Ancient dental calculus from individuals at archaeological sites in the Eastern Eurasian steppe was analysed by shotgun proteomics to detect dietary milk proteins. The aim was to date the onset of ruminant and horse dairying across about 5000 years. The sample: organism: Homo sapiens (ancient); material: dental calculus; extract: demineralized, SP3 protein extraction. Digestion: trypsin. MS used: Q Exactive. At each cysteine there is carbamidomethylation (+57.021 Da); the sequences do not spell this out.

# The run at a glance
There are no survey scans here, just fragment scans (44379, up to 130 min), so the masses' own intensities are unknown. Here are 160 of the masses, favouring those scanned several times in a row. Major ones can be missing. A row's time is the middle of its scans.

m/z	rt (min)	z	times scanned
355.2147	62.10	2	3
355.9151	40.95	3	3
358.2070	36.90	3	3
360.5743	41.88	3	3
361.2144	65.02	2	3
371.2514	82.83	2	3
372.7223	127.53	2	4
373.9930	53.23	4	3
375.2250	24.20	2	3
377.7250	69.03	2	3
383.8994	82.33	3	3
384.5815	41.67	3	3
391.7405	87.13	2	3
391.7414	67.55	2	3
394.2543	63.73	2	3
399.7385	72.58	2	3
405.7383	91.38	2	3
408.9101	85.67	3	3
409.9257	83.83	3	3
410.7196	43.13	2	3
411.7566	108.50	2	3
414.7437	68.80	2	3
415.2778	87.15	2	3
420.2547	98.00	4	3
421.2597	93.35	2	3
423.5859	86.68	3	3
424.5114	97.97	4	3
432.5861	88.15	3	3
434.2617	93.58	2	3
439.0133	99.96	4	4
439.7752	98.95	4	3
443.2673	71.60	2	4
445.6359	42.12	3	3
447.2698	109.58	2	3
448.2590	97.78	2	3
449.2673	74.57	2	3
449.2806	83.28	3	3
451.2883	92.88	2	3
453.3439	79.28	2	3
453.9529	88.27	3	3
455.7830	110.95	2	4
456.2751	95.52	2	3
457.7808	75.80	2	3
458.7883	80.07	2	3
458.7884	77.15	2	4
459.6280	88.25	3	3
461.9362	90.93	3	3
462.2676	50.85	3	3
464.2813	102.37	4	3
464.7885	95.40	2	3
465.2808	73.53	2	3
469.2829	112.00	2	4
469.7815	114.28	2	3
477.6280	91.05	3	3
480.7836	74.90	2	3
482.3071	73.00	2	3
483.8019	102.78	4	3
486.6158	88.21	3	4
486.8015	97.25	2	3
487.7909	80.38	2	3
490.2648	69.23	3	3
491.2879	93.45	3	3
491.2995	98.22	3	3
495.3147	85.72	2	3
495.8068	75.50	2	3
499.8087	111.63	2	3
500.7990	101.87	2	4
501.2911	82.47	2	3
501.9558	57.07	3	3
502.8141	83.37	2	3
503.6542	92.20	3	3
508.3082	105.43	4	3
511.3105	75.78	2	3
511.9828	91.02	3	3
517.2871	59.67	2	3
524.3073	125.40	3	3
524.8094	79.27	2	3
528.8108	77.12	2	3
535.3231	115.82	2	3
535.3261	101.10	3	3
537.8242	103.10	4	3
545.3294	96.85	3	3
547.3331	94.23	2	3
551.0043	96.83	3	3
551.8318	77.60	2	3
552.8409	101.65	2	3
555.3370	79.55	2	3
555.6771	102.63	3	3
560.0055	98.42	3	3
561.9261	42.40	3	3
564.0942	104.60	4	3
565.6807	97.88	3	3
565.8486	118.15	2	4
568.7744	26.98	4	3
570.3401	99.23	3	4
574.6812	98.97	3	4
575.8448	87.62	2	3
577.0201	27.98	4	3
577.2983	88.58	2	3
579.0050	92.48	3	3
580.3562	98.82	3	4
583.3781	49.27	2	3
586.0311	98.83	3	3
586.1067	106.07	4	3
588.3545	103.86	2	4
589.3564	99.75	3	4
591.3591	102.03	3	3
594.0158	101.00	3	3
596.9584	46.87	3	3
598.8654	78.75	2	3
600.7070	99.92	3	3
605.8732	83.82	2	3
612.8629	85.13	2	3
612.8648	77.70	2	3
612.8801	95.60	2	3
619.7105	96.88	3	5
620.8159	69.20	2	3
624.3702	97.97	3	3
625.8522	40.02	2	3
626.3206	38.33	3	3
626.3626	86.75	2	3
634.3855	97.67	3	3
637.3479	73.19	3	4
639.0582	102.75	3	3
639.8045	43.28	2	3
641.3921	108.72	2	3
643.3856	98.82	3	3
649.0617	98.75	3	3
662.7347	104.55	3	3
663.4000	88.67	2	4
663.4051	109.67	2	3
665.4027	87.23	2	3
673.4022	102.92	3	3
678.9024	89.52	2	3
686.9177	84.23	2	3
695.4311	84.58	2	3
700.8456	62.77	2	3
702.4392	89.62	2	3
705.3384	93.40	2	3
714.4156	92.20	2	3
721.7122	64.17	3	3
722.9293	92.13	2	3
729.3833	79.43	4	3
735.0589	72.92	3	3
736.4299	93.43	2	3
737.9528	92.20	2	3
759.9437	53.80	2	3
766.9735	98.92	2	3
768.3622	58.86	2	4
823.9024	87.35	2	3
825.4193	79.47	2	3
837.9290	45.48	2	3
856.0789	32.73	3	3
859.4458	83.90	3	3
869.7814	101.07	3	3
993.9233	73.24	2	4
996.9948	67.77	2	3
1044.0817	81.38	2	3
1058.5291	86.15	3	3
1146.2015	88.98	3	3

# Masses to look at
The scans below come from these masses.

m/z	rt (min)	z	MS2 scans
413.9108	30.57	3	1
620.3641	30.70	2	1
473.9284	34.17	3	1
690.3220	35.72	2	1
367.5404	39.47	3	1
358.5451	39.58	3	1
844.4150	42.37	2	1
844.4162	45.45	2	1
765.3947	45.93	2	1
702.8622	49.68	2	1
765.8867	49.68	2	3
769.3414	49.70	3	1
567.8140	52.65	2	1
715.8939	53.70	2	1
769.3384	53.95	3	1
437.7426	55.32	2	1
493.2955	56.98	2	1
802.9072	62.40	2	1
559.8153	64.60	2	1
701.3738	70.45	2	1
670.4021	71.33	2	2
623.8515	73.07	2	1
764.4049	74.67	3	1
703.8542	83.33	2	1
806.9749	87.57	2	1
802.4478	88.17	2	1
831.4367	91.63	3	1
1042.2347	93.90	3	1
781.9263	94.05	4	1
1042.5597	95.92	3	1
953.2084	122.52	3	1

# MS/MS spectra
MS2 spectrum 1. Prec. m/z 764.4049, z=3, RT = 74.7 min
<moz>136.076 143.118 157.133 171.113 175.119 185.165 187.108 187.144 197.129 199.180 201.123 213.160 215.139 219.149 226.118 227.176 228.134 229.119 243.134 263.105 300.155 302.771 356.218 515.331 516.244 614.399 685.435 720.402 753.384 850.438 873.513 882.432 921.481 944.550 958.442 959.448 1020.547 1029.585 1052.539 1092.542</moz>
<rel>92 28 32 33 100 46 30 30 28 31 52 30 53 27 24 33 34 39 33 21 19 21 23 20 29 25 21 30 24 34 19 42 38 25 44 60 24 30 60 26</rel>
Fragment ions: nothing assigned
Candidates, best first: unassigned

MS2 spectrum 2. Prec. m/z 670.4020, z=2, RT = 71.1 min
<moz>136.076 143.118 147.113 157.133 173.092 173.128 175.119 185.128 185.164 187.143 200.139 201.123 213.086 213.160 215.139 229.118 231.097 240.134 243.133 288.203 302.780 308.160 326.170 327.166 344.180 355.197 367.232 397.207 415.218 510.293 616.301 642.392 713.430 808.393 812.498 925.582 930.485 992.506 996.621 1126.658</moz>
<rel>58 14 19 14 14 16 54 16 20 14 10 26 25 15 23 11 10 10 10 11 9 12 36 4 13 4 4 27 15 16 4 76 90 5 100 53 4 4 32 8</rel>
Fragment ions:
| m/z | ion |
|---|---|
| 175.119 | y1 |
| 288.203 | y2 |
| 642.392 | y6 |
| 713.430 | y7 |
| 812.498 | y8 |
| 925.582 | y9 |
| 996.621 | y10 |
| 231.097 | b2 |
| 344.180 | b3 |
| 415.218 | b4 |
| 213.086 | b2-H2O |
| 326.170 | b3-H2O |
| 397.207 | b4-H2O |
| 510.293 | b5-H2O |
| 157.133 | internal LA-CO |
| 173.128 | internal TV-CO |
| 185.128 | internal LA |
| 185.164 | internal LV-CO |
| 187.143 | internal TL-CO |
| 201.123 | internal TV |
| 213.160 | internal LV |
| 215.139 | internal TL |
| 327.166 | internal APGT |
| 355.197 | internal PGTV |
Candidates, best first:
* ETLALVAPGTVLR	0.99

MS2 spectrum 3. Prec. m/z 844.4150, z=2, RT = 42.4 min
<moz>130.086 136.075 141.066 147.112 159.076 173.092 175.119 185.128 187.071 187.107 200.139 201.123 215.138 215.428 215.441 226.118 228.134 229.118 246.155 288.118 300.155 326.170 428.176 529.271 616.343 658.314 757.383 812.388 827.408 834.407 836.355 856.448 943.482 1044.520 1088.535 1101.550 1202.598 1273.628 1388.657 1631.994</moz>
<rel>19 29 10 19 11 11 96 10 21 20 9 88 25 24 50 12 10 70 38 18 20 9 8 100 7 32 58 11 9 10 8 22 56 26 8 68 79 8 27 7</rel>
Fragment ions:
| m/z | ion |
|---|---|
| 175.119 | y1 |
| 529.271 | y4 |
| 658.314 | y5 |
| 757.383 | y6 |
| 856.448 | y7 |
| 943.482 | y8 |
| 1044.520 | y9 |
| 1101.550 | y10 |
| 1202.598 | y11 |
| 1273.628 | y12 |
| 1388.657 | y13 |
| 229.118 | b2 |
| 300.155 | b3 |
| 201.123 | a2 |
| 141.066 | internal TG-H2O |
| 159.076 | internal TG |
| 173.092 | internal AT |
| 185.128 | internal LA |
| 187.071 | internal AD |
| 187.107 | internal SV |
| 226.118 | internal PQ |
| 288.118 | internal DAT |
| 326.170 | internal VEP |
Candidates, best first:
* DLADATGTSVVEPQER	0.99

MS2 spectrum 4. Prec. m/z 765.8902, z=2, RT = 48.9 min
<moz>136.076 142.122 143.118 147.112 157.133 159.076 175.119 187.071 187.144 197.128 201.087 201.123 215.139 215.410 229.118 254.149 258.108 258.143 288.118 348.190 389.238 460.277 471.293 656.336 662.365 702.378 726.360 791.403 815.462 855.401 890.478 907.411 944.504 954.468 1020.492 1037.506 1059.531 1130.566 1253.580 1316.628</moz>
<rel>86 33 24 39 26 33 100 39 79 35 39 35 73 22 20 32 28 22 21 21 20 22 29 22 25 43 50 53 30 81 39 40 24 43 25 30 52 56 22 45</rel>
Fragment ions:
| m/z | ion |
|---|---|
| 147.112 | y1 |
| 389.238 | y3 |
| 460.277 | y4 |
| 702.378 | y6 |
| 815.462 | y7 |
| 944.504 | y8 |
| 1059.531 | y9 |
| 1130.566 | y10 |
| 1316.628 | y12 |
| 215.139 | b2 |
| 258.143 | y2-H2O |
| 197.128 | b2-H2O |
| 254.149 | b3-H2O |
| 187.144 | a2 |
| 258.108 | internal GQ[+0.9840]A |
| 288.118 | internal TGQ[+0.9840] |
Candidates, best first:
* ITGQ[+0.9840]ADELNQALEK	0.95

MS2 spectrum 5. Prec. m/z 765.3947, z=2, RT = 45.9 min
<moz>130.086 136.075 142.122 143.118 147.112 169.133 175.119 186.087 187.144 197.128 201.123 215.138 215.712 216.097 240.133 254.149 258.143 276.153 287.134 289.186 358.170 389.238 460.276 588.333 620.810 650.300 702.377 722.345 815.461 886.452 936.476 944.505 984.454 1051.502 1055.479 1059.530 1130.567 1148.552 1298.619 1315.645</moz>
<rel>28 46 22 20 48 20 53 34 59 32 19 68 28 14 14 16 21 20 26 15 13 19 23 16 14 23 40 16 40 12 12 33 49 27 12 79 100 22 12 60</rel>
Relative to scan 4, the neutral mass is about 0.99 Da lighter. The peaks in common include scan 4's y1, y3, y4, y6, y7, y8, y9 and y10. Shifted by that mass: that scan's y12 to 1315.645.
Fragment ions:
| m/z | ion |
|---|---|
| 147.112 | y1 |
| 276.153 | y2 |
| 389.238 | y3 |
| 460.276 | y4 |
| 588.333 | y5 |
| 702.377 | y6 |
| 815.461 | y7 |
| 944.505 | y8 |
| 1059.530 | y9 |
| 1130.567 | y10 |
| 1315.645 | y12 |
| 215.138 | b2 |
| 130.086 | y1-NH3 |
| 258.143 | y2-H2O |
| 620.810 | y11-H2O²⁺ |
| 1298.619 | y12-NH3 |
| 197.128 | b2-H2O |
| 254.149 | b3-H2O |
| 187.144 | a2 |
| 186.087 | internal GQ |
| 287.134 | internal TGQ |
| 358.170 | internal TGQA |
Candidates, best first:
* ITGQADELNQALEK	0.99

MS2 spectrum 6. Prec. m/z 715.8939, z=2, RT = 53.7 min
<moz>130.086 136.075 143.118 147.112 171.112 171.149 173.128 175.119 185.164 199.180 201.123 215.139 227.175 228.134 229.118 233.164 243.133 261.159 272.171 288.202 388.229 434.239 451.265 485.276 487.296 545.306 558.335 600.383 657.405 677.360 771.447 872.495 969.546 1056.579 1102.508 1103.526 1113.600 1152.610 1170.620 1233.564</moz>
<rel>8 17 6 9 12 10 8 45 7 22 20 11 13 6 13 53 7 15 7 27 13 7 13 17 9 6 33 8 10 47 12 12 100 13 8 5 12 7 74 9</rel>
Fragment ions:
| m/z | ion |
|---|---|
| 175.119 | y1 |
| 388.229 | y4 |
| 487.296 | y5 |
| 558.335 | y6 |
| 657.405 | y7 |
| 771.447 | y8 |
| 872.495 | y9 |
| 969.546 | y10 |
| 485.276 | y10²⁺ |
| 1056.579 | y11 |
| 1113.600 | y12 |
| 1170.620 | y13 |
| 261.159 | b2 |
| 1152.610 | y13-H2O |
| 233.164 | a2 |
| 143.118 | internal LG-CO |
| 171.112 | internal LG |
| 228.134 | internal LGG |
Candidates, best first:
* FLGGSPTNVAVAAAR	0.99

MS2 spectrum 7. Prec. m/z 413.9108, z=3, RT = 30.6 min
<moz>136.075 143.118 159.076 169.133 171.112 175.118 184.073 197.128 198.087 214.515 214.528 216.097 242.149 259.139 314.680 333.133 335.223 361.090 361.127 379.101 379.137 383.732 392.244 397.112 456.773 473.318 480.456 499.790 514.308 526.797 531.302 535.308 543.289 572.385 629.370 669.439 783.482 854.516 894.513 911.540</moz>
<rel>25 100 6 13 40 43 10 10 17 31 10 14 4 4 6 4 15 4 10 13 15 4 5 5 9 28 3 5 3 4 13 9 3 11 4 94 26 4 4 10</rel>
Fragment ions:
| m/z | ion |
|---|---|
| 175.118 | y1 |
| 473.318 | y4 |
| 572.385 | y5 |
| 669.439 | y6 |
| 335.223 | y6²⁺ |
| 783.482 | y7 |
| 392.244 | y7²⁺ |
| 854.516 | y8 |
| 911.540 | y9 |
| 499.790 | y10²⁺ |
| 535.308 | y11²⁺ |
| 171.112 | b2 |
| 242.149 | b3 |
| 383.732 | y7-NH3²⁺ |
| 894.513 | y9-NH3 |
| 526.797 | y11-NH3²⁺ |
| 143.118 | a2 |
| 159.076 | internal AS |
| 169.133 | internal PV-CO |
| 197.128 | internal PV |
| 198.087 | internal ASG-H2O |
| 216.097 | internal ASG |
Candidates, best first:
* AVASGANPVGLKR	0.99

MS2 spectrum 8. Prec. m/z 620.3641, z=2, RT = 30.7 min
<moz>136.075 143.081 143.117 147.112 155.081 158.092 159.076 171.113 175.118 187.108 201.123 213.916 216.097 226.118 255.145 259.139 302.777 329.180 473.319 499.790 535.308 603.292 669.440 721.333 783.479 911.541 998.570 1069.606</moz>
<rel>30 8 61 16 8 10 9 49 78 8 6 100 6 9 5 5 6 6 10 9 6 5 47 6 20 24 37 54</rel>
The same neutral mass as scan 7, in a different charge state and at about the same time. The peaks in common include scan 7's b2, y1, y4, y6, y7, y9, y10²⁺ and y11²⁺.
Fragment ions:
| m/z | ion |
|---|---|
| 175.118 | y1 |
| 473.319 | y4 |
| 669.440 | y6 |
| 783.479 | y7 |
| 911.541 | y9 |
| 998.570 | y10 |
| 499.790 | y10²⁺ |
| 1069.606 | y11 |
| 535.308 | y11²⁺ |
| 171.113 | b2 |
| 329.180 | b4 |
| 158.092 | y1-NH3 |
| 143.117 | a2 |
| 159.076 | internal AS |
| 216.097 | internal ASG |
Candidates, best first:
* AVASGANPVGLKR	0.99

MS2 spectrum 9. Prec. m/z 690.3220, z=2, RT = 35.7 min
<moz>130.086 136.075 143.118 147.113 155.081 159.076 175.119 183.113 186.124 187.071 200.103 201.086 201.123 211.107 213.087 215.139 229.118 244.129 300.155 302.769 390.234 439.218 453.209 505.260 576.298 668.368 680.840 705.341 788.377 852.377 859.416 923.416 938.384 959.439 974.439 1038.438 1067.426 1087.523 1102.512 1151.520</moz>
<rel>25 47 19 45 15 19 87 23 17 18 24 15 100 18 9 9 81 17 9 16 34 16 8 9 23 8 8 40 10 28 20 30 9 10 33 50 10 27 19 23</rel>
Fragment ions:
| m/z | ion |
|---|---|
| 147.113 | y1 |
| 390.234 | y4 |
| 505.260 | y5 |
| 576.298 | y6 |
| 705.341 | y7 |
| 852.377 | y8 |
| 923.416 | y9 |
| 1038.438 | y10 |
| 1151.520 | y11 |
| 229.118 | b2 |
| 130.086 | y1-NH3 |
| 788.377 | y8-CH4SO |
| 859.416 | y9-CH4SO |
| 453.209 | y9-H2O²⁺ |
| 974.439 | y10-CH4SO |
| 1087.523 | y11-CH4SO |
| 211.107 | b2-H2O |
| 439.218 | b4-H2O |
| 201.123 | a2 |
| 159.076 | internal DA-CO |
| 187.071 | internal DA |
| 201.086 | internal EA |
| 244.129 | internal SGV |
| 300.155 | internal LDA |
Candidates, best first:
* EVLDAM[+15.9949]EADSGVK	0.99

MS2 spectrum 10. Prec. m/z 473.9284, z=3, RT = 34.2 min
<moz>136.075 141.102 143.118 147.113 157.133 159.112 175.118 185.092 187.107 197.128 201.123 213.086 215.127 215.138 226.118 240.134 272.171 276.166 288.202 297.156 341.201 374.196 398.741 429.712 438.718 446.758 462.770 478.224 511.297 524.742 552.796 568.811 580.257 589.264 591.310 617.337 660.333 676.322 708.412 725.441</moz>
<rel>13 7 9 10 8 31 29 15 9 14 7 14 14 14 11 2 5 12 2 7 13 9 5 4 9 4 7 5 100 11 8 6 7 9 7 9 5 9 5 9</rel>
Fragment ions:
| m/z | ion |
|---|---|
| 175.118 | y1 |
| 272.171 | y2 |
| 725.441 | y6 |
| 398.741 | y7²⁺ |
| 462.770 | y8²⁺ |
| 511.297 | y9²⁺ |
| 568.811 | y10²⁺ |
| 617.337 | y11²⁺ |
| 187.107 | b2 |
| 708.412 | y6-NH3 |
| 478.224 | b5-H2O |
| 159.112 | a2 |
| 185.092 | internal PD-CO |
| 197.128 | internal VP |
| 201.123 | internal TV |
| 213.086 | internal PD |
| 226.118 | internal PQ |
| 297.156 | internal PQA |
Candidates, best first:
* SVPDPQAPTVRPR	0.99

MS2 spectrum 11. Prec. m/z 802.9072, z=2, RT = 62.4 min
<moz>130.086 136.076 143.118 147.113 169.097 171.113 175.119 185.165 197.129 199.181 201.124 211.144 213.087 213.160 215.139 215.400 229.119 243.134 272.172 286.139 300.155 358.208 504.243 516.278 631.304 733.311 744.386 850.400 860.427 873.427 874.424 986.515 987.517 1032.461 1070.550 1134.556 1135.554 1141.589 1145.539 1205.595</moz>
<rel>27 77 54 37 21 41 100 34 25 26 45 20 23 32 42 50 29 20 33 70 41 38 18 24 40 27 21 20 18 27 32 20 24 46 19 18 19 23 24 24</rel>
Fragment ions:
| m/z | ion |
|---|---|
| 175.119 | y1 |
| 504.243 | y4 |
| 733.311 | y7 |
| 1032.461 | y10 |
| 1145.539 | y11 |
| 213.160 | b2 |
| 185.165 | a2 |
| 300.155 | internal IGE |
Candidates, best first:
* LVVM[+15.9949]IGEIGGDAEER via the M+1 peak	0.90

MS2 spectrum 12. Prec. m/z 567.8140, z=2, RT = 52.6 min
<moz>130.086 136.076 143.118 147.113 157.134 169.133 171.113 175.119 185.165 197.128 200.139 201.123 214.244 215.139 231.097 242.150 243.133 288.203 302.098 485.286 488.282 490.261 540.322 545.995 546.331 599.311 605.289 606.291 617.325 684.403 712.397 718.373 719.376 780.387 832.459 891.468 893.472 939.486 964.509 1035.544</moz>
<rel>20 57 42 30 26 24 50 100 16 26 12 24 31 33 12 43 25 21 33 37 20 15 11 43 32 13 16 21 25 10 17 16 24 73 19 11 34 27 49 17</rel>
Fragment ions:
| m/z | ion |
|---|---|
| 175.119 | y1 |
| 288.203 | y2 |
| 488.282 | y4 |
| 617.325 | y5 |
| 780.387 | y6 |
| 893.472 | y7 |
| 964.509 | y8 |
| 1035.544 | y9 |
| 171.113 | b2 |
| 242.150 | b3 |
| 718.373 | b7 |
| 599.311 | y5-H2O |
| 143.118 | a2 |
| 215.139 | internal EL-CO |
| 243.133 | internal EL |
| 136.076 | immonium Y |
Candidates, best first:
* VAALYEAELR	0.99

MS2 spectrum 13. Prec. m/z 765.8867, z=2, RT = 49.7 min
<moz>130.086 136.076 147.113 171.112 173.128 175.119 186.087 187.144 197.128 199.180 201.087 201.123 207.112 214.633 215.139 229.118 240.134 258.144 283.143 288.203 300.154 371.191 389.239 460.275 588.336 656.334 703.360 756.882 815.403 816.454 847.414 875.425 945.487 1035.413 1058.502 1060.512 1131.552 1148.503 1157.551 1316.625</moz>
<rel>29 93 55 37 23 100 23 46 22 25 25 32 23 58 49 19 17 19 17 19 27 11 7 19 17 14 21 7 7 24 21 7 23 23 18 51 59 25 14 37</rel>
Same precursor as scan 4. A modification may sit on another residue here, which would move the fragments between the two sites. Recurring here: scan 4's b2, y1, y3, y4 and y12.
Fragment ions:
| m/z | ion |
|---|---|
| 147.113 | y1 |
| 389.239 | y3 |
| 460.275 | y4 |
| 588.336 | y5 |
| 703.360 | y6 |
| 945.487 | y8 |
| 1060.512 | y9 |
| 1131.552 | y10 |
| 1316.625 | y12 |
| 215.139 | b2 |
| 130.086 | y1-NH3 |
| 258.144 | y2-H2O |
| 197.128 | b2-H2O |
| 187.144 | a2 |
| 756.882 | prec-H2O²⁺ |
| 186.087 | internal GQ |
| 201.123 | internal LN[+0.9840]-CO |
| 229.118 | internal LN[+0.9840] |
Candidates, best first:
* ITGQADELN[+0.9840]QALEK	0.95

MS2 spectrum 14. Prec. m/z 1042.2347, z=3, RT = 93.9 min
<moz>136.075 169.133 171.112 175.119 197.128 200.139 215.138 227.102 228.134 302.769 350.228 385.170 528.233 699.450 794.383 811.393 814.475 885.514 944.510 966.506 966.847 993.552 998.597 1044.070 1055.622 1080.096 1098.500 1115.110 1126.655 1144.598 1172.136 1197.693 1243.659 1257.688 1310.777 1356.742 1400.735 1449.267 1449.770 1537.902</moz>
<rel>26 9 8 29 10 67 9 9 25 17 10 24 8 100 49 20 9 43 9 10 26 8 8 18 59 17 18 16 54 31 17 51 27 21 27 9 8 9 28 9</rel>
Fragment ions:
| m/z | ion |
|---|---|
| 175.119 | y1 |
| 699.450 | y6 |
| 350.228 | y6²⁺ |
| 814.475 | y7 |
| 885.514 | y8 |
| 998.597 | y9 |
| 1055.622 | y10 |
| 1126.655 | y11 |
| 1197.693 | y12 |
| 1310.777 | y13 |
| 1537.902 | y15 |
| 993.552 | y19²⁺ |
| 1044.070 | y20²⁺ |
| 1115.110 | y22²⁺ |
| 1172.136 | y23²⁺ |
| 1400.735 | y28²⁺ |
| 1449.267 | y29²⁺ |
| 228.134 | b2 |
| 200.139 | a2 |
| 169.133 | internal PV-CO |
| 171.112 | internal GL |
| 197.128 | internal PV |
| 385.170 | internal PTGE |
| 136.075 | immonium Y |
| 1449.770 | y29²⁺ iso1 |
Candidates, best first:
* NLPTGEGLNAATGEYVNLLAAGIADPVKVTR	0.90

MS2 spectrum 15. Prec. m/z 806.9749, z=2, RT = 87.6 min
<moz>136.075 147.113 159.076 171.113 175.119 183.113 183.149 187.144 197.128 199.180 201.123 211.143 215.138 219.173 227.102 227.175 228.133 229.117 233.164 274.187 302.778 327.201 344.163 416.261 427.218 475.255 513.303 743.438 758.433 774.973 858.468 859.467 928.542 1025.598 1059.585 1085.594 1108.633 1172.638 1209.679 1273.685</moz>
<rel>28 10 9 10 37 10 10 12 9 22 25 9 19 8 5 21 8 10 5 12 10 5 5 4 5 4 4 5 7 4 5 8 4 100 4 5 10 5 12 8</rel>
Fragment ions:
| m/z | ion |
|---|---|
| 175.119 | y1 |
| 274.187 | y2 |
| 758.433 | y6 |
| 928.542 | y8 |
| 1025.598 | y9 |
| 513.303 | y9²⁺ |
| 1172.638 | y10 |
| 1273.685 | y11 |
| 227.175 | b2 |
| 1108.633 | y10-CH4SO |
| 1209.679 | y11-CH4SO |
| 199.180 | a2 |
| 774.973 | prec-CH4SO²⁺ |
| 171.113 | internal GL |
| 187.144 | internal LT-CO |
| 197.128 | internal LT-H2O |
| 201.123 | internal Q[+0.9840]V-CO |
| 215.138 | internal LT |
| 229.117 | internal Q[+0.9840]V |
| 475.255 | internal LLTM[+15.9949] |
Candidates, best first:
* LLLTM[+15.9949]PGLIELQ[+0.9840]VR	0.95

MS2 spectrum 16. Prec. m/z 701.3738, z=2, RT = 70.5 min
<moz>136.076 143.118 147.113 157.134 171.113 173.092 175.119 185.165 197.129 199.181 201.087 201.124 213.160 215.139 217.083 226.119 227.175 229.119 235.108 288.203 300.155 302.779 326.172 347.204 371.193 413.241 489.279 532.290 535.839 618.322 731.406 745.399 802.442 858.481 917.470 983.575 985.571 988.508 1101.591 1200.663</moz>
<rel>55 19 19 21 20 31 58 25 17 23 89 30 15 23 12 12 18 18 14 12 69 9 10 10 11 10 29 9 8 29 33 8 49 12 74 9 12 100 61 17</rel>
Fragment ions:
| m/z | ion |
|---|---|
| 175.119 | y1 |
| 347.204 | y3 |
| 489.279 | y5 |
| 618.322 | y6 |
| 731.406 | y7 |
| 802.442 | y8 |
| 917.470 | y9 |
| 988.508 | y10 |
| 1101.591 | y11 |
| 1200.663 | y12 |
| 201.087 | b2 |
| 300.155 | b3 |
| 413.241 | b4 |
| 173.092 | a2 |
| 185.165 | internal VL-CO |
| 201.124 | internal EV-CO |
| 213.160 | internal VL |
| 229.119 | internal EV |
| 371.193 | internal LADA |
Candidates, best first:
* AEVLADALEAATAR via the M+1 peak	0.99

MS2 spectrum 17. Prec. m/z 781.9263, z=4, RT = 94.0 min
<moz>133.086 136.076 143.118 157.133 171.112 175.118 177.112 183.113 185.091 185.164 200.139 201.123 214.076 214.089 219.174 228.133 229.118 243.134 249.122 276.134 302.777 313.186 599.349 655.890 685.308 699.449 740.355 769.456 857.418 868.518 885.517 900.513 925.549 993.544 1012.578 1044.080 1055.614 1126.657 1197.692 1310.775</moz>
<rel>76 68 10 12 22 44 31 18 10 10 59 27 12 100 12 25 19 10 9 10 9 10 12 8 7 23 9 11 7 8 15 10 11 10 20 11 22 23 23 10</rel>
The same neutral mass as scan 14, in a different charge state and at about the same time. The peaks in common include scan 14's y6, y8, y10, y11, y12, y13, y19²⁺ and y20²⁺.
Fragment ions:
| m/z | ion |
|---|---|
| 175.118 | y1 |
| 699.449 | y6 |
| 885.517 | y8 |
| 1055.614 | y10 |
| 1126.657 | y11 |
| 1197.692 | y12 |
| 599.349 | y12²⁺ |
| 1310.775 | y13 |
| 655.890 | y13²⁺ |
| 769.456 | y15²⁺ |
| 900.513 | y17²⁺ |
| 993.544 | y19²⁺ |
| 1044.080 | y20²⁺ |
| 228.133 | b2 |
| 200.139 | a2 |
| 143.118 | internal GL-CO |
| 171.112 | internal GL |
| 183.113 | internal VT-H2O |
| 201.123 | internal VT |
| 313.186 | internal LAAG |
| 136.076 | immonium Y |
Candidates, best first:
* NLPTGEGLNAATGEYVNLLAAGIADPVKVTR	0.90

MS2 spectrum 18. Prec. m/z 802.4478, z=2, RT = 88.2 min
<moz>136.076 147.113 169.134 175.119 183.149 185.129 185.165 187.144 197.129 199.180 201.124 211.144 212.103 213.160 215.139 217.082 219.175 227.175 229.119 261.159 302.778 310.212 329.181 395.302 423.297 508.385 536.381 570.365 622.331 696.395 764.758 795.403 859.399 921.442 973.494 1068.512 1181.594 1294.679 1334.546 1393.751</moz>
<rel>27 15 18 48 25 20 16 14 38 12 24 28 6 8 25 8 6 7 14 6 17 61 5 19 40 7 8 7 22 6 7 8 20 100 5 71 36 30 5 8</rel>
Fragment ions:
| m/z | ion |
|---|---|
| 175.119 | y1 |
| 622.331 | y5 |
| 921.442 | y8 |
| 1068.512 | y9 |
| 1181.594 | y10 |
| 1294.679 | y11 |
| 1393.751 | y12 |
| 211.144 | b2 |
| 310.212 | b3 |
| 423.297 | b4 |
| 536.381 | b5 |
| 183.149 | a2 |
| 395.302 | a4 |
| 508.385 | a5 |
| 169.134 | internal PV-CO |
| 185.165 | internal VL-CO |
| 197.129 | internal PV |
| 199.180 | internal LL-CO |
| 213.160 | internal VL |
| 227.175 | internal LL |
| 261.159 | internal LF |
| 570.365 | internal PVLLF |
Candidates, best first:
* LPVLLFPSDQFATR	0.99

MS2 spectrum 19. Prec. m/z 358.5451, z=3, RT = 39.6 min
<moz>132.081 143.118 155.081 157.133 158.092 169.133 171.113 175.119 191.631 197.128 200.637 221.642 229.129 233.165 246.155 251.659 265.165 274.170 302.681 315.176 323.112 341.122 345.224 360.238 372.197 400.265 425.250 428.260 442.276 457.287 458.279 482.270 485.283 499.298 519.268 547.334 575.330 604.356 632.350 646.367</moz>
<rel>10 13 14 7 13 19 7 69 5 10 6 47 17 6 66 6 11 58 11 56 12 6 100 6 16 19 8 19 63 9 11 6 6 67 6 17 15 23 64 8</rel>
Fragment ions:
| m/z | ion |
|---|---|
| 175.119 | y1 |
| 246.155 | y2 |
| 345.224 | y3 |
| 442.276 | y4 |
| 221.642 | y4²⁺ |
| 499.298 | y5 |
| 646.367 | y6 |
| 458.279 | y8²⁺ |
| 315.176 | b3 |
| 158.092 | b3²⁺ |
| 428.260 | b4 |
| 575.330 | b5 |
| 632.350 | b6 |
| 229.129 | y2-NH3 |
| 425.250 | y4-NH3 |
| 482.270 | y5-NH3 |
| 400.265 | a4 |
| 547.334 | a5 |
| 604.356 | a6 |
| 143.118 | internal VA-CO |
| 155.081 | internal GP |
| 169.133 | internal PV-CO |
| 171.113 | internal VA |
| 197.128 | internal PV |
Candidates, best first:
* GTRIFGPVAR	0.99

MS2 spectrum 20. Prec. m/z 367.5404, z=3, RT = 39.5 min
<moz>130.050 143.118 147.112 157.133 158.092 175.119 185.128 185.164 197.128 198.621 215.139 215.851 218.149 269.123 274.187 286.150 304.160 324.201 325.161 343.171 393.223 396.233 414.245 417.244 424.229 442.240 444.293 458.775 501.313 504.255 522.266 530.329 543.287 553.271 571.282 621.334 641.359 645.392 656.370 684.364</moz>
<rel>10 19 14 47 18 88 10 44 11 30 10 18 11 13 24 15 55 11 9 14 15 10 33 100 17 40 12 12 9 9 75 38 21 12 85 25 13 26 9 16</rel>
Fragment ions:
| m/z | ion |
|---|---|
| 175.119 | y1 |
| 304.160 | y2 |
| 417.244 | y3 |
| 530.329 | y4 |
| 286.150 | b2 |
| 343.171 | b3 |
| 442.240 | b4 |
| 571.282 | b5 |
| 684.364 | b6 |
| 158.092 | y1-NH3 |
| 641.359 | y5-H2O |
| 269.123 | b2-NH3 |
| 325.161 | b3-H2O |
| 424.229 | b4-H2O |
| 553.271 | b5-H2O |
| 414.245 | a4 |
| 543.287 | a5 |
| 656.370 | a6 |
Candidates, best first:
* ERGVELLER	0.99

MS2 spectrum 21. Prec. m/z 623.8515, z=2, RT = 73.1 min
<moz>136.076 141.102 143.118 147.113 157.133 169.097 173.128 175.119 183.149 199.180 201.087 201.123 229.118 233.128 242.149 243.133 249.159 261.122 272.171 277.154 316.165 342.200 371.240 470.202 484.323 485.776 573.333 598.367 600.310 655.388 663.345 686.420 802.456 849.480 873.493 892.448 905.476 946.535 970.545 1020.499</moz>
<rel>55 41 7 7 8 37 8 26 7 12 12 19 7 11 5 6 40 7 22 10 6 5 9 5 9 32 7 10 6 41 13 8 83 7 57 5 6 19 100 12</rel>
Fragment ions:
| m/z | ion |
|---|---|
| 175.119 | y1 |
| 272.171 | y2 |
| 371.240 | y3 |
| 484.323 | y4 |
| 598.367 | y5 |
| 655.388 | y6 |
| 802.456 | y7 |
| 873.493 | y8 |
| 970.545 | y9 |
| 485.776 | y9²⁺ |
| 277.154 | b2 |
| 249.159 | a2 |
| 141.102 | internal PA-CO |
| 169.097 | internal PA |
| 233.128 | internal YP-CO |
| 261.122 | internal YP |
| 316.165 | internal PAF |
| 600.310 | internal PAFGNL |
| 136.076 | immonium Y |
Candidates, best first:
* IYPAFGNLVPR	0.99

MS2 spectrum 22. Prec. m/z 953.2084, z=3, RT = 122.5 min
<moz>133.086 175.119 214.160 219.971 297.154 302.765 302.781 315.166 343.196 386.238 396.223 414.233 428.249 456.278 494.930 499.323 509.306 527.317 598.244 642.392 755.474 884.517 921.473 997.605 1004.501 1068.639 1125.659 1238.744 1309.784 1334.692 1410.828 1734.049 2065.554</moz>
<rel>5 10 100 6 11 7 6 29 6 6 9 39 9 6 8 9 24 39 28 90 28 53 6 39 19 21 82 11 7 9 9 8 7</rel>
Fragment ions:
| m/z | ion |
|---|---|
| 175.119 | y1 |
| 642.392 | y6 |
| 755.474 | y7 |
| 884.517 | y8 |
| 997.605 | y9 |
| 1068.639 | y10 |
| 1125.659 | y11 |
| 1238.744 | y12 |
| 1309.784 | y13 |
| 1410.828 | y14 |
| 1734.049 | y17 |
| 315.166 | b4 |
| 414.233 | b5 |
| 527.317 | b6 |
| 1334.692 | b14 |
| 297.154 | b4-H2O |
| 396.223 | b5-H2O |
| 509.306 | b6-H2O |
| 386.238 | a5 |
| 499.323 | a6 |
| 343.196 | internal ATAV |
| 598.244 | internal PAAEND |
Candidates, best first:
* AATAVLPAAENDPILTALGALELPGLTVR	0.99

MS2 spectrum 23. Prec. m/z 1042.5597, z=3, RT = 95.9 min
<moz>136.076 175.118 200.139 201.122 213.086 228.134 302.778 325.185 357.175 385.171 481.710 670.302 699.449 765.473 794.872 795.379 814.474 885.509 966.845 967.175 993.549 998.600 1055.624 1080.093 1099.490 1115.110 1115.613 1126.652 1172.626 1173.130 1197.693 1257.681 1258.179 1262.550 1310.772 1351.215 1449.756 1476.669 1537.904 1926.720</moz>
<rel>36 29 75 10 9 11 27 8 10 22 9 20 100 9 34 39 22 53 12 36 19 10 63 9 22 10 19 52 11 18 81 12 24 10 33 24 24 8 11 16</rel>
Against scan 14, the neutral mass is about 0.97 Da heavier. Shared peaks include scan 14's y9, y10, y11, y12, y13, y15, y19²⁺ and y22²⁺. Moved by the same mass, divided by the ion's charge: scan 14's y23²⁺ to 1172.626, y29²⁺ to 1449.756.
Fragment ions:
| m/z | ion |
|---|---|
| 175.118 | y1 |
| 699.449 | y6 |
| 814.474 | y7 |
| 885.509 | y8 |
| 998.600 | y9 |
| 1055.624 | y10 |
| 1126.652 | y11 |
| 1197.693 | y12 |
| 1310.772 | y13 |
| 1537.904 | y15 |
| 993.549 | y19²⁺ |
| 1115.110 | y22²⁺ |
| 1172.626 | y23²⁺ |
| 1257.681 | y25²⁺ |
| 1449.756 | y29²⁺ |
| 966.845 | y29³⁺ |
| 228.134 | b2 |
| 325.185 | b3 |
| 200.139 | a2 |
| 201.122 | internal VT |
| 213.086 | internal DP |
| 357.175 | internal GEGL |
| 385.171 | internal PTGE |
| 136.076 | immonium Y |
| 967.175 | y29³⁺ iso1 |
| 1115.613 | y22²⁺ iso1 |
| 1173.130 | y23²⁺ iso1 |
| 1258.179 | y25²⁺ iso1 |
Candidates, best first:
* NLPTGEGLN[+0.9840]AATGEYVNLLAAGIADPVKVTR	0.85

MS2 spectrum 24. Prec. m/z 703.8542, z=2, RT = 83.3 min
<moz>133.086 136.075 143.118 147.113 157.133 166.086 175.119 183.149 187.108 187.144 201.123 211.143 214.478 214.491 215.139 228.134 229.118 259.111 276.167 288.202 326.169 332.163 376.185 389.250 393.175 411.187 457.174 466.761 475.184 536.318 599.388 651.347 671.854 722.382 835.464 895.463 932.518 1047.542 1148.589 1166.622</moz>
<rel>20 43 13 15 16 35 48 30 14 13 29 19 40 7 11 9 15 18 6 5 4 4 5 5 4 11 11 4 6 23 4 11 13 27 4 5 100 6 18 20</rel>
Fragment ions: nothing assigned
Candidates, best first: no peptide assigned

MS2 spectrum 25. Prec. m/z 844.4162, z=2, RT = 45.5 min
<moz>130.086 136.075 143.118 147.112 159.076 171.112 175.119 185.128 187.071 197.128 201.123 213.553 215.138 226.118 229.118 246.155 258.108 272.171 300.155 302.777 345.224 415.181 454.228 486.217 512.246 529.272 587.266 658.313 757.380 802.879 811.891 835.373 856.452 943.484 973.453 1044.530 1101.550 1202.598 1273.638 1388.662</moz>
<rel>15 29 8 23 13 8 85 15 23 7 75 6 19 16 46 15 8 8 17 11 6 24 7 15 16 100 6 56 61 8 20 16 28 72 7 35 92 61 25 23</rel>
Same precursor as scan 3, but 3 min later. The peaks in common include scan 3's y6, y7, y8, y9, y10, y11, y12 and y13.
Fragment ions:
| m/z | ion |
|---|---|
| 175.119 | y1 |
| 529.272 | y4 |
| 658.313 | y5 |
| 757.380 | y6 |
| 856.452 | y7 |
| 943.484 | y8 |
| 1044.530 | y9 |
| 1101.550 | y10 |
| 1202.598 | y11 |
| 1273.638 | y12 |
| 1388.662 | y13 |
| 229.118 | b2 |
| 300.155 | b3 |
| 415.181 | b4 |
| 486.217 | b5 |
| 587.266 | b6 |
| 512.246 | y4-NH3 |
| 201.123 | a2 |
| 159.076 | internal TG |
| 185.128 | internal LA |
| 187.071 | internal AD |
| 226.118 | internal PQ |
| 258.108 | internal QE |
| 454.228 | internal VEPQ |
Candidates, best first:
* DLADATGTSVVEPQER	0.99

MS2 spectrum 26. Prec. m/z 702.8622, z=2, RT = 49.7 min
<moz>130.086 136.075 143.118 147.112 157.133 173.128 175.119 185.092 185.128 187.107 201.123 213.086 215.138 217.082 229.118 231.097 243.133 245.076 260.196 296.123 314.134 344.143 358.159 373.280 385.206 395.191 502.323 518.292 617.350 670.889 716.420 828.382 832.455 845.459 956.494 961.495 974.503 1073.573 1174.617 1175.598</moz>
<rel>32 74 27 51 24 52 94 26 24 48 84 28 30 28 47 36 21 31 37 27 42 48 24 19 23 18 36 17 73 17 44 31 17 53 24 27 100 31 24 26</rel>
Fragment ions:
| m/z | ion |
|---|---|
| 147.112 | y1 |
| 518.292 | y5 |
| 617.350 | y6 |
| 716.420 | y7 |
| 229.118 | b2 |
| 344.143 | b3 |
| 130.086 | y1-NH3 |
| 201.123 | a2 |
Candidates, best first:
* VEDVEDVVSVGQK via the M+2 peak	0.99

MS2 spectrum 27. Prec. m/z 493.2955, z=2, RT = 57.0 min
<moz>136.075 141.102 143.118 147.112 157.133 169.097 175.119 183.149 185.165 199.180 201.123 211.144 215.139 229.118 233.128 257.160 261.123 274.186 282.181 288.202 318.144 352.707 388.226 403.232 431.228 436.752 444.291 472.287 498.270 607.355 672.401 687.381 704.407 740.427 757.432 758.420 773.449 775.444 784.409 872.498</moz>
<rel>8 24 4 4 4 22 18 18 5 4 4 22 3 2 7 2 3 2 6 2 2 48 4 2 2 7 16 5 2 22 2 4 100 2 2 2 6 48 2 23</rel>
Fragment ions:
| m/z | ion |
|---|---|
| 175.119 | y1 |
| 274.186 | y2 |
| 444.291 | y4 |
| 607.355 | y5 |
| 704.407 | y6 |
| 352.707 | y6²⁺ |
| 775.444 | y7 |
| 388.226 | y7²⁺ |
| 872.498 | y8 |
| 436.752 | y8²⁺ |
| 211.144 | b2 |
| 282.181 | b3 |
| 257.160 | y2-NH3 |
| 687.381 | y6-NH3 |
| 758.420 | y7-NH3 |
| 183.149 | a2 |
| 141.102 | internal PA-CO |
| 169.097 | internal PA |
| 233.128 | internal PY-CO |
| 261.123 | internal PY |
| 318.144 | internal PYG |
| 431.228 | internal PYGL |
| 136.075 | immonium Y |
Candidates, best first:
* LPAPYGLVR	0.99

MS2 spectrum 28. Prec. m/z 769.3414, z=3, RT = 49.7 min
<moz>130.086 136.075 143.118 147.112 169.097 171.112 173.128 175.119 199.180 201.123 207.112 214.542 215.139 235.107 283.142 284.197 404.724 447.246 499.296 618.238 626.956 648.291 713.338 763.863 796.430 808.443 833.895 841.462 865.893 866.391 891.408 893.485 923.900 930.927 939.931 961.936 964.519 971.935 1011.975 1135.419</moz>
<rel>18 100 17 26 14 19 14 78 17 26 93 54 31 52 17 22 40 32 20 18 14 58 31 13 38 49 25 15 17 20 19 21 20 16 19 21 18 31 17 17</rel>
Fragment ions:
| m/z | ion |
|---|---|
| 175.119 | y1 |
| 808.443 | y7 |
| 404.724 | y7²⁺ |
| 713.338 | y12²⁺ |
| 763.863 | y13²⁺ |
| 865.893 | y15²⁺ |
| 971.935 | y17²⁺ |
| 648.291 | y17³⁺ |
| 235.107 | b2 |
| 833.895 | y15-CH4SO²⁺ |
| 939.931 | y17-CH4SO²⁺ |
| 207.112 | a2 |
| 618.238 | internal PEEFD |
| 136.075 | immonium Y |
| 866.391 | y15²⁺ iso1 |
Candidates, best first:
* AYEPDGM[+15.9949]TPEEFDTFGATRR	0.90

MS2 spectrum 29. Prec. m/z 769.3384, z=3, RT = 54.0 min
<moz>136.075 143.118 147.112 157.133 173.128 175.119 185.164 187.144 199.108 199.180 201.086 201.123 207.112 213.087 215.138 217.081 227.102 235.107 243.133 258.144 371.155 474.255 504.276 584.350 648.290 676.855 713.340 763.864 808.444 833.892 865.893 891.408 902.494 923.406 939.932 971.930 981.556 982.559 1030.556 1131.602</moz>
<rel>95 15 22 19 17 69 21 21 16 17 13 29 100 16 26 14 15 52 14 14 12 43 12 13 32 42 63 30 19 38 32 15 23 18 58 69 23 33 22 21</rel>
Same precursor as scan 28, but 4 min later. The peaks in common include scan 28's b2, y1, y7, y12²⁺, y13²⁺, y15²⁺, y17²⁺ and y17³⁺.
Fragment ions:
| m/z | ion |
|---|---|
| 175.119 | y1 |
| 808.444 | y7 |
| 713.340 | y12²⁺ |
| 763.864 | y13²⁺ |
| 865.893 | y15²⁺ |
| 923.406 | y16²⁺ |
| 971.930 | y17²⁺ |
| 648.290 | y17³⁺ |
| 235.107 | b2 |
| 833.892 | y15-CH4SO²⁺ |
| 891.408 | y16-CH4SO²⁺ |
| 939.932 | y17-CH4SO²⁺ |
| 207.112 | a2 |
| 199.108 | internal TP |
| 213.087 | internal PD |
| 217.081 | internal DT |
| 227.102 | internal EP |
| 136.075 | immonium Y |
Candidates, best first:
* AYEPDGM[+15.9949]TPEEFDTFGATRR	0.90

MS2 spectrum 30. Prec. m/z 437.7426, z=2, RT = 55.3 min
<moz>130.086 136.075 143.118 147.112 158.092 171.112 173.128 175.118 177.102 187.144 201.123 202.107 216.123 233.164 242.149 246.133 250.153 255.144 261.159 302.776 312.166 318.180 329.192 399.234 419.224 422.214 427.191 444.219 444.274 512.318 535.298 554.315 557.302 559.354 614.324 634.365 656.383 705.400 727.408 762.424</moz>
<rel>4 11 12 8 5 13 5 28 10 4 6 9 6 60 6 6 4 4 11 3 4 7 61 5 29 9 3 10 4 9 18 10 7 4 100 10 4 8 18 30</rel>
Fragment ions:
| m/z | ion |
|---|---|
| 175.118 | y1 |
| 329.192 | y3 |
| 444.219 | y4 |
| 557.302 | y5 |
| 614.324 | y6 |
| 727.408 | y7 |
| 261.159 | b2 |
| 318.180 | b3 |
| 158.092 | y1-NH3 |
| 255.144 | y2-NH3 |
| 312.166 | y3-NH3 |
| 427.191 | y4-NH3 |
| 233.164 | a2 |
| 143.118 | internal LG-CO |
| 171.112 | internal LG |
Candidates, best first:
* FLGIDGPR	0.95

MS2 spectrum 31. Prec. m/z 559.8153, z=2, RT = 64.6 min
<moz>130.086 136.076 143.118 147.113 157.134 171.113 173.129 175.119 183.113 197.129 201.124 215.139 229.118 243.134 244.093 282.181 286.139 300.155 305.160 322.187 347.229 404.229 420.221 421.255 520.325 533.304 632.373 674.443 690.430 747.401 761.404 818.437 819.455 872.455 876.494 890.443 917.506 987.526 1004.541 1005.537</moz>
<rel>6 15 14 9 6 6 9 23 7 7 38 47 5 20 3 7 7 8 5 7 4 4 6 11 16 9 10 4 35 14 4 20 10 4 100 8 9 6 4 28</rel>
Fragment ions:
| m/z | ion |
|---|---|
| 175.119 | y1 |
| 322.187 | y2 |
| 421.255 | y3 |
| 520.325 | y4 |
| 690.430 | y6 |
| 876.494 | y8 |
| 1005.537 | y9 |
| 243.134 | b2 |
| 300.155 | b3 |
| 305.160 | y2-NH3 |
| 404.229 | y3-NH3 |
| 987.526 | y9-H2O |
| 215.139 | a2 |
| 143.118 | internal GL-CO |
| 171.113 | internal GL |
| 244.093 | internal GEG |
Candidates, best first:
* LEGEGLVVFR	0.99

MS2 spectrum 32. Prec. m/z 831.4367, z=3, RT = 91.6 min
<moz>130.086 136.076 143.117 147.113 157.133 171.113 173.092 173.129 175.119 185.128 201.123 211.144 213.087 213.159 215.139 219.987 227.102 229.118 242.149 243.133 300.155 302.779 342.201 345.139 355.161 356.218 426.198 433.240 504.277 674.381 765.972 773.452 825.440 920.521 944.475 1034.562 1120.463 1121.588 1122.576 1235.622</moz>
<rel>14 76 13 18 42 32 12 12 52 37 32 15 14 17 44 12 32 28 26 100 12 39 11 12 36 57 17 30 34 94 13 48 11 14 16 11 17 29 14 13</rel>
Fragment ions:
| m/z | ion |
|---|---|
| 147.113 | y1 |
| 433.240 | y4 |
| 504.277 | y5 |
| 674.381 | y7 |
| 773.452 | y8 |
| 920.521 | y9 |
| 1034.562 | y10 |
| 1121.588 | y11 |
| 243.133 | b2 |
| 356.218 | b3 |
| 944.475 | b8 |
| 130.086 | y1-NH3 |
| 215.139 | a2 |
| 143.117 | internal GL-CO |
| 157.133 | internal LA-CO |
| 171.113 | internal GL |
| 173.092 | internal AT |
| 173.129 | internal TV-CO |
| 185.128 | internal LA |
| 201.123 | internal TV |
| 227.102 | internal PE |
| 242.149 | internal GLA |
| 355.161 | internal PEQ |
| 426.198 | internal PEQA |
| 136.076 | immonium Y |
Candidates, best first:
* LELYPEQAPETVSNFVGLATGQK via the M+1 peak	0.99

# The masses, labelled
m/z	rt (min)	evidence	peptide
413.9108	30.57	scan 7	AVASGANPVGLKR
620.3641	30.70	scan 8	AVASGANPVGLKR
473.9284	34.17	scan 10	SVPDPQAPTVRPR
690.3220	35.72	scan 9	EVLDAM[+15.9949]EADSGVK
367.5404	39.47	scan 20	ERGVELLER
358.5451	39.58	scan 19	GTRIFGPVAR
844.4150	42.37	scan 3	DLADATGTSVVEPQER
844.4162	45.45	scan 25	DLADATGTSVVEPQER
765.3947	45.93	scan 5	ITGQADELNQALEK
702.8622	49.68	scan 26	VEDVEDVVSVGQK via the M+2 peak
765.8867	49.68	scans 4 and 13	ITGQADELN[+0.9840]QALEK
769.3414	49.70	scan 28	AYEPDGM[+15.9949]TPEEFDTFGATRR
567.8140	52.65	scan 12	VAALYEAELR
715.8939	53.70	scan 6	FLGGSPTNVAVAAAR
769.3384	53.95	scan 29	AYEPDGM[+15.9949]TPEEFDTFGATRR
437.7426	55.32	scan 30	FLGIDGPR
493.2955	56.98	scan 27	LPAPYGLVR
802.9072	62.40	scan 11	LVVM[+15.9949]IGEIGGDAEER via the M+1 peak
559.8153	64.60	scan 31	LEGEGLVVFR
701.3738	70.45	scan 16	AEVLADALEAATAR via the M+1 peak
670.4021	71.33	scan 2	ETLALVAPGTVLR
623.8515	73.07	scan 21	IYPAFGNLVPR
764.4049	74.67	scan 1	unlabelled
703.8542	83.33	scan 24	unlabelled
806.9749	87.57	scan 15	LLLTM[+15.9949]PGLIELQ[+0.9840]VR
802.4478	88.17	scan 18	LPVLLFPSDQFATR
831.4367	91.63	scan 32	LELYPEQAPETVSNFVGLATGQK via the M+1 peak
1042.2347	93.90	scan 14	NLPTGEGLNAATGEYVNLLAAGIADPVKVTR
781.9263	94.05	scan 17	NLPTGEGLNAATGEYVNLLAAGIADPVKVTR
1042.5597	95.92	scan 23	NLPTGEGLN[+0.9840]AATGEYVNLLAAGIADPVKVTR
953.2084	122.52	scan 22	AATAVLPAAENDPILTALGALELPGLTVR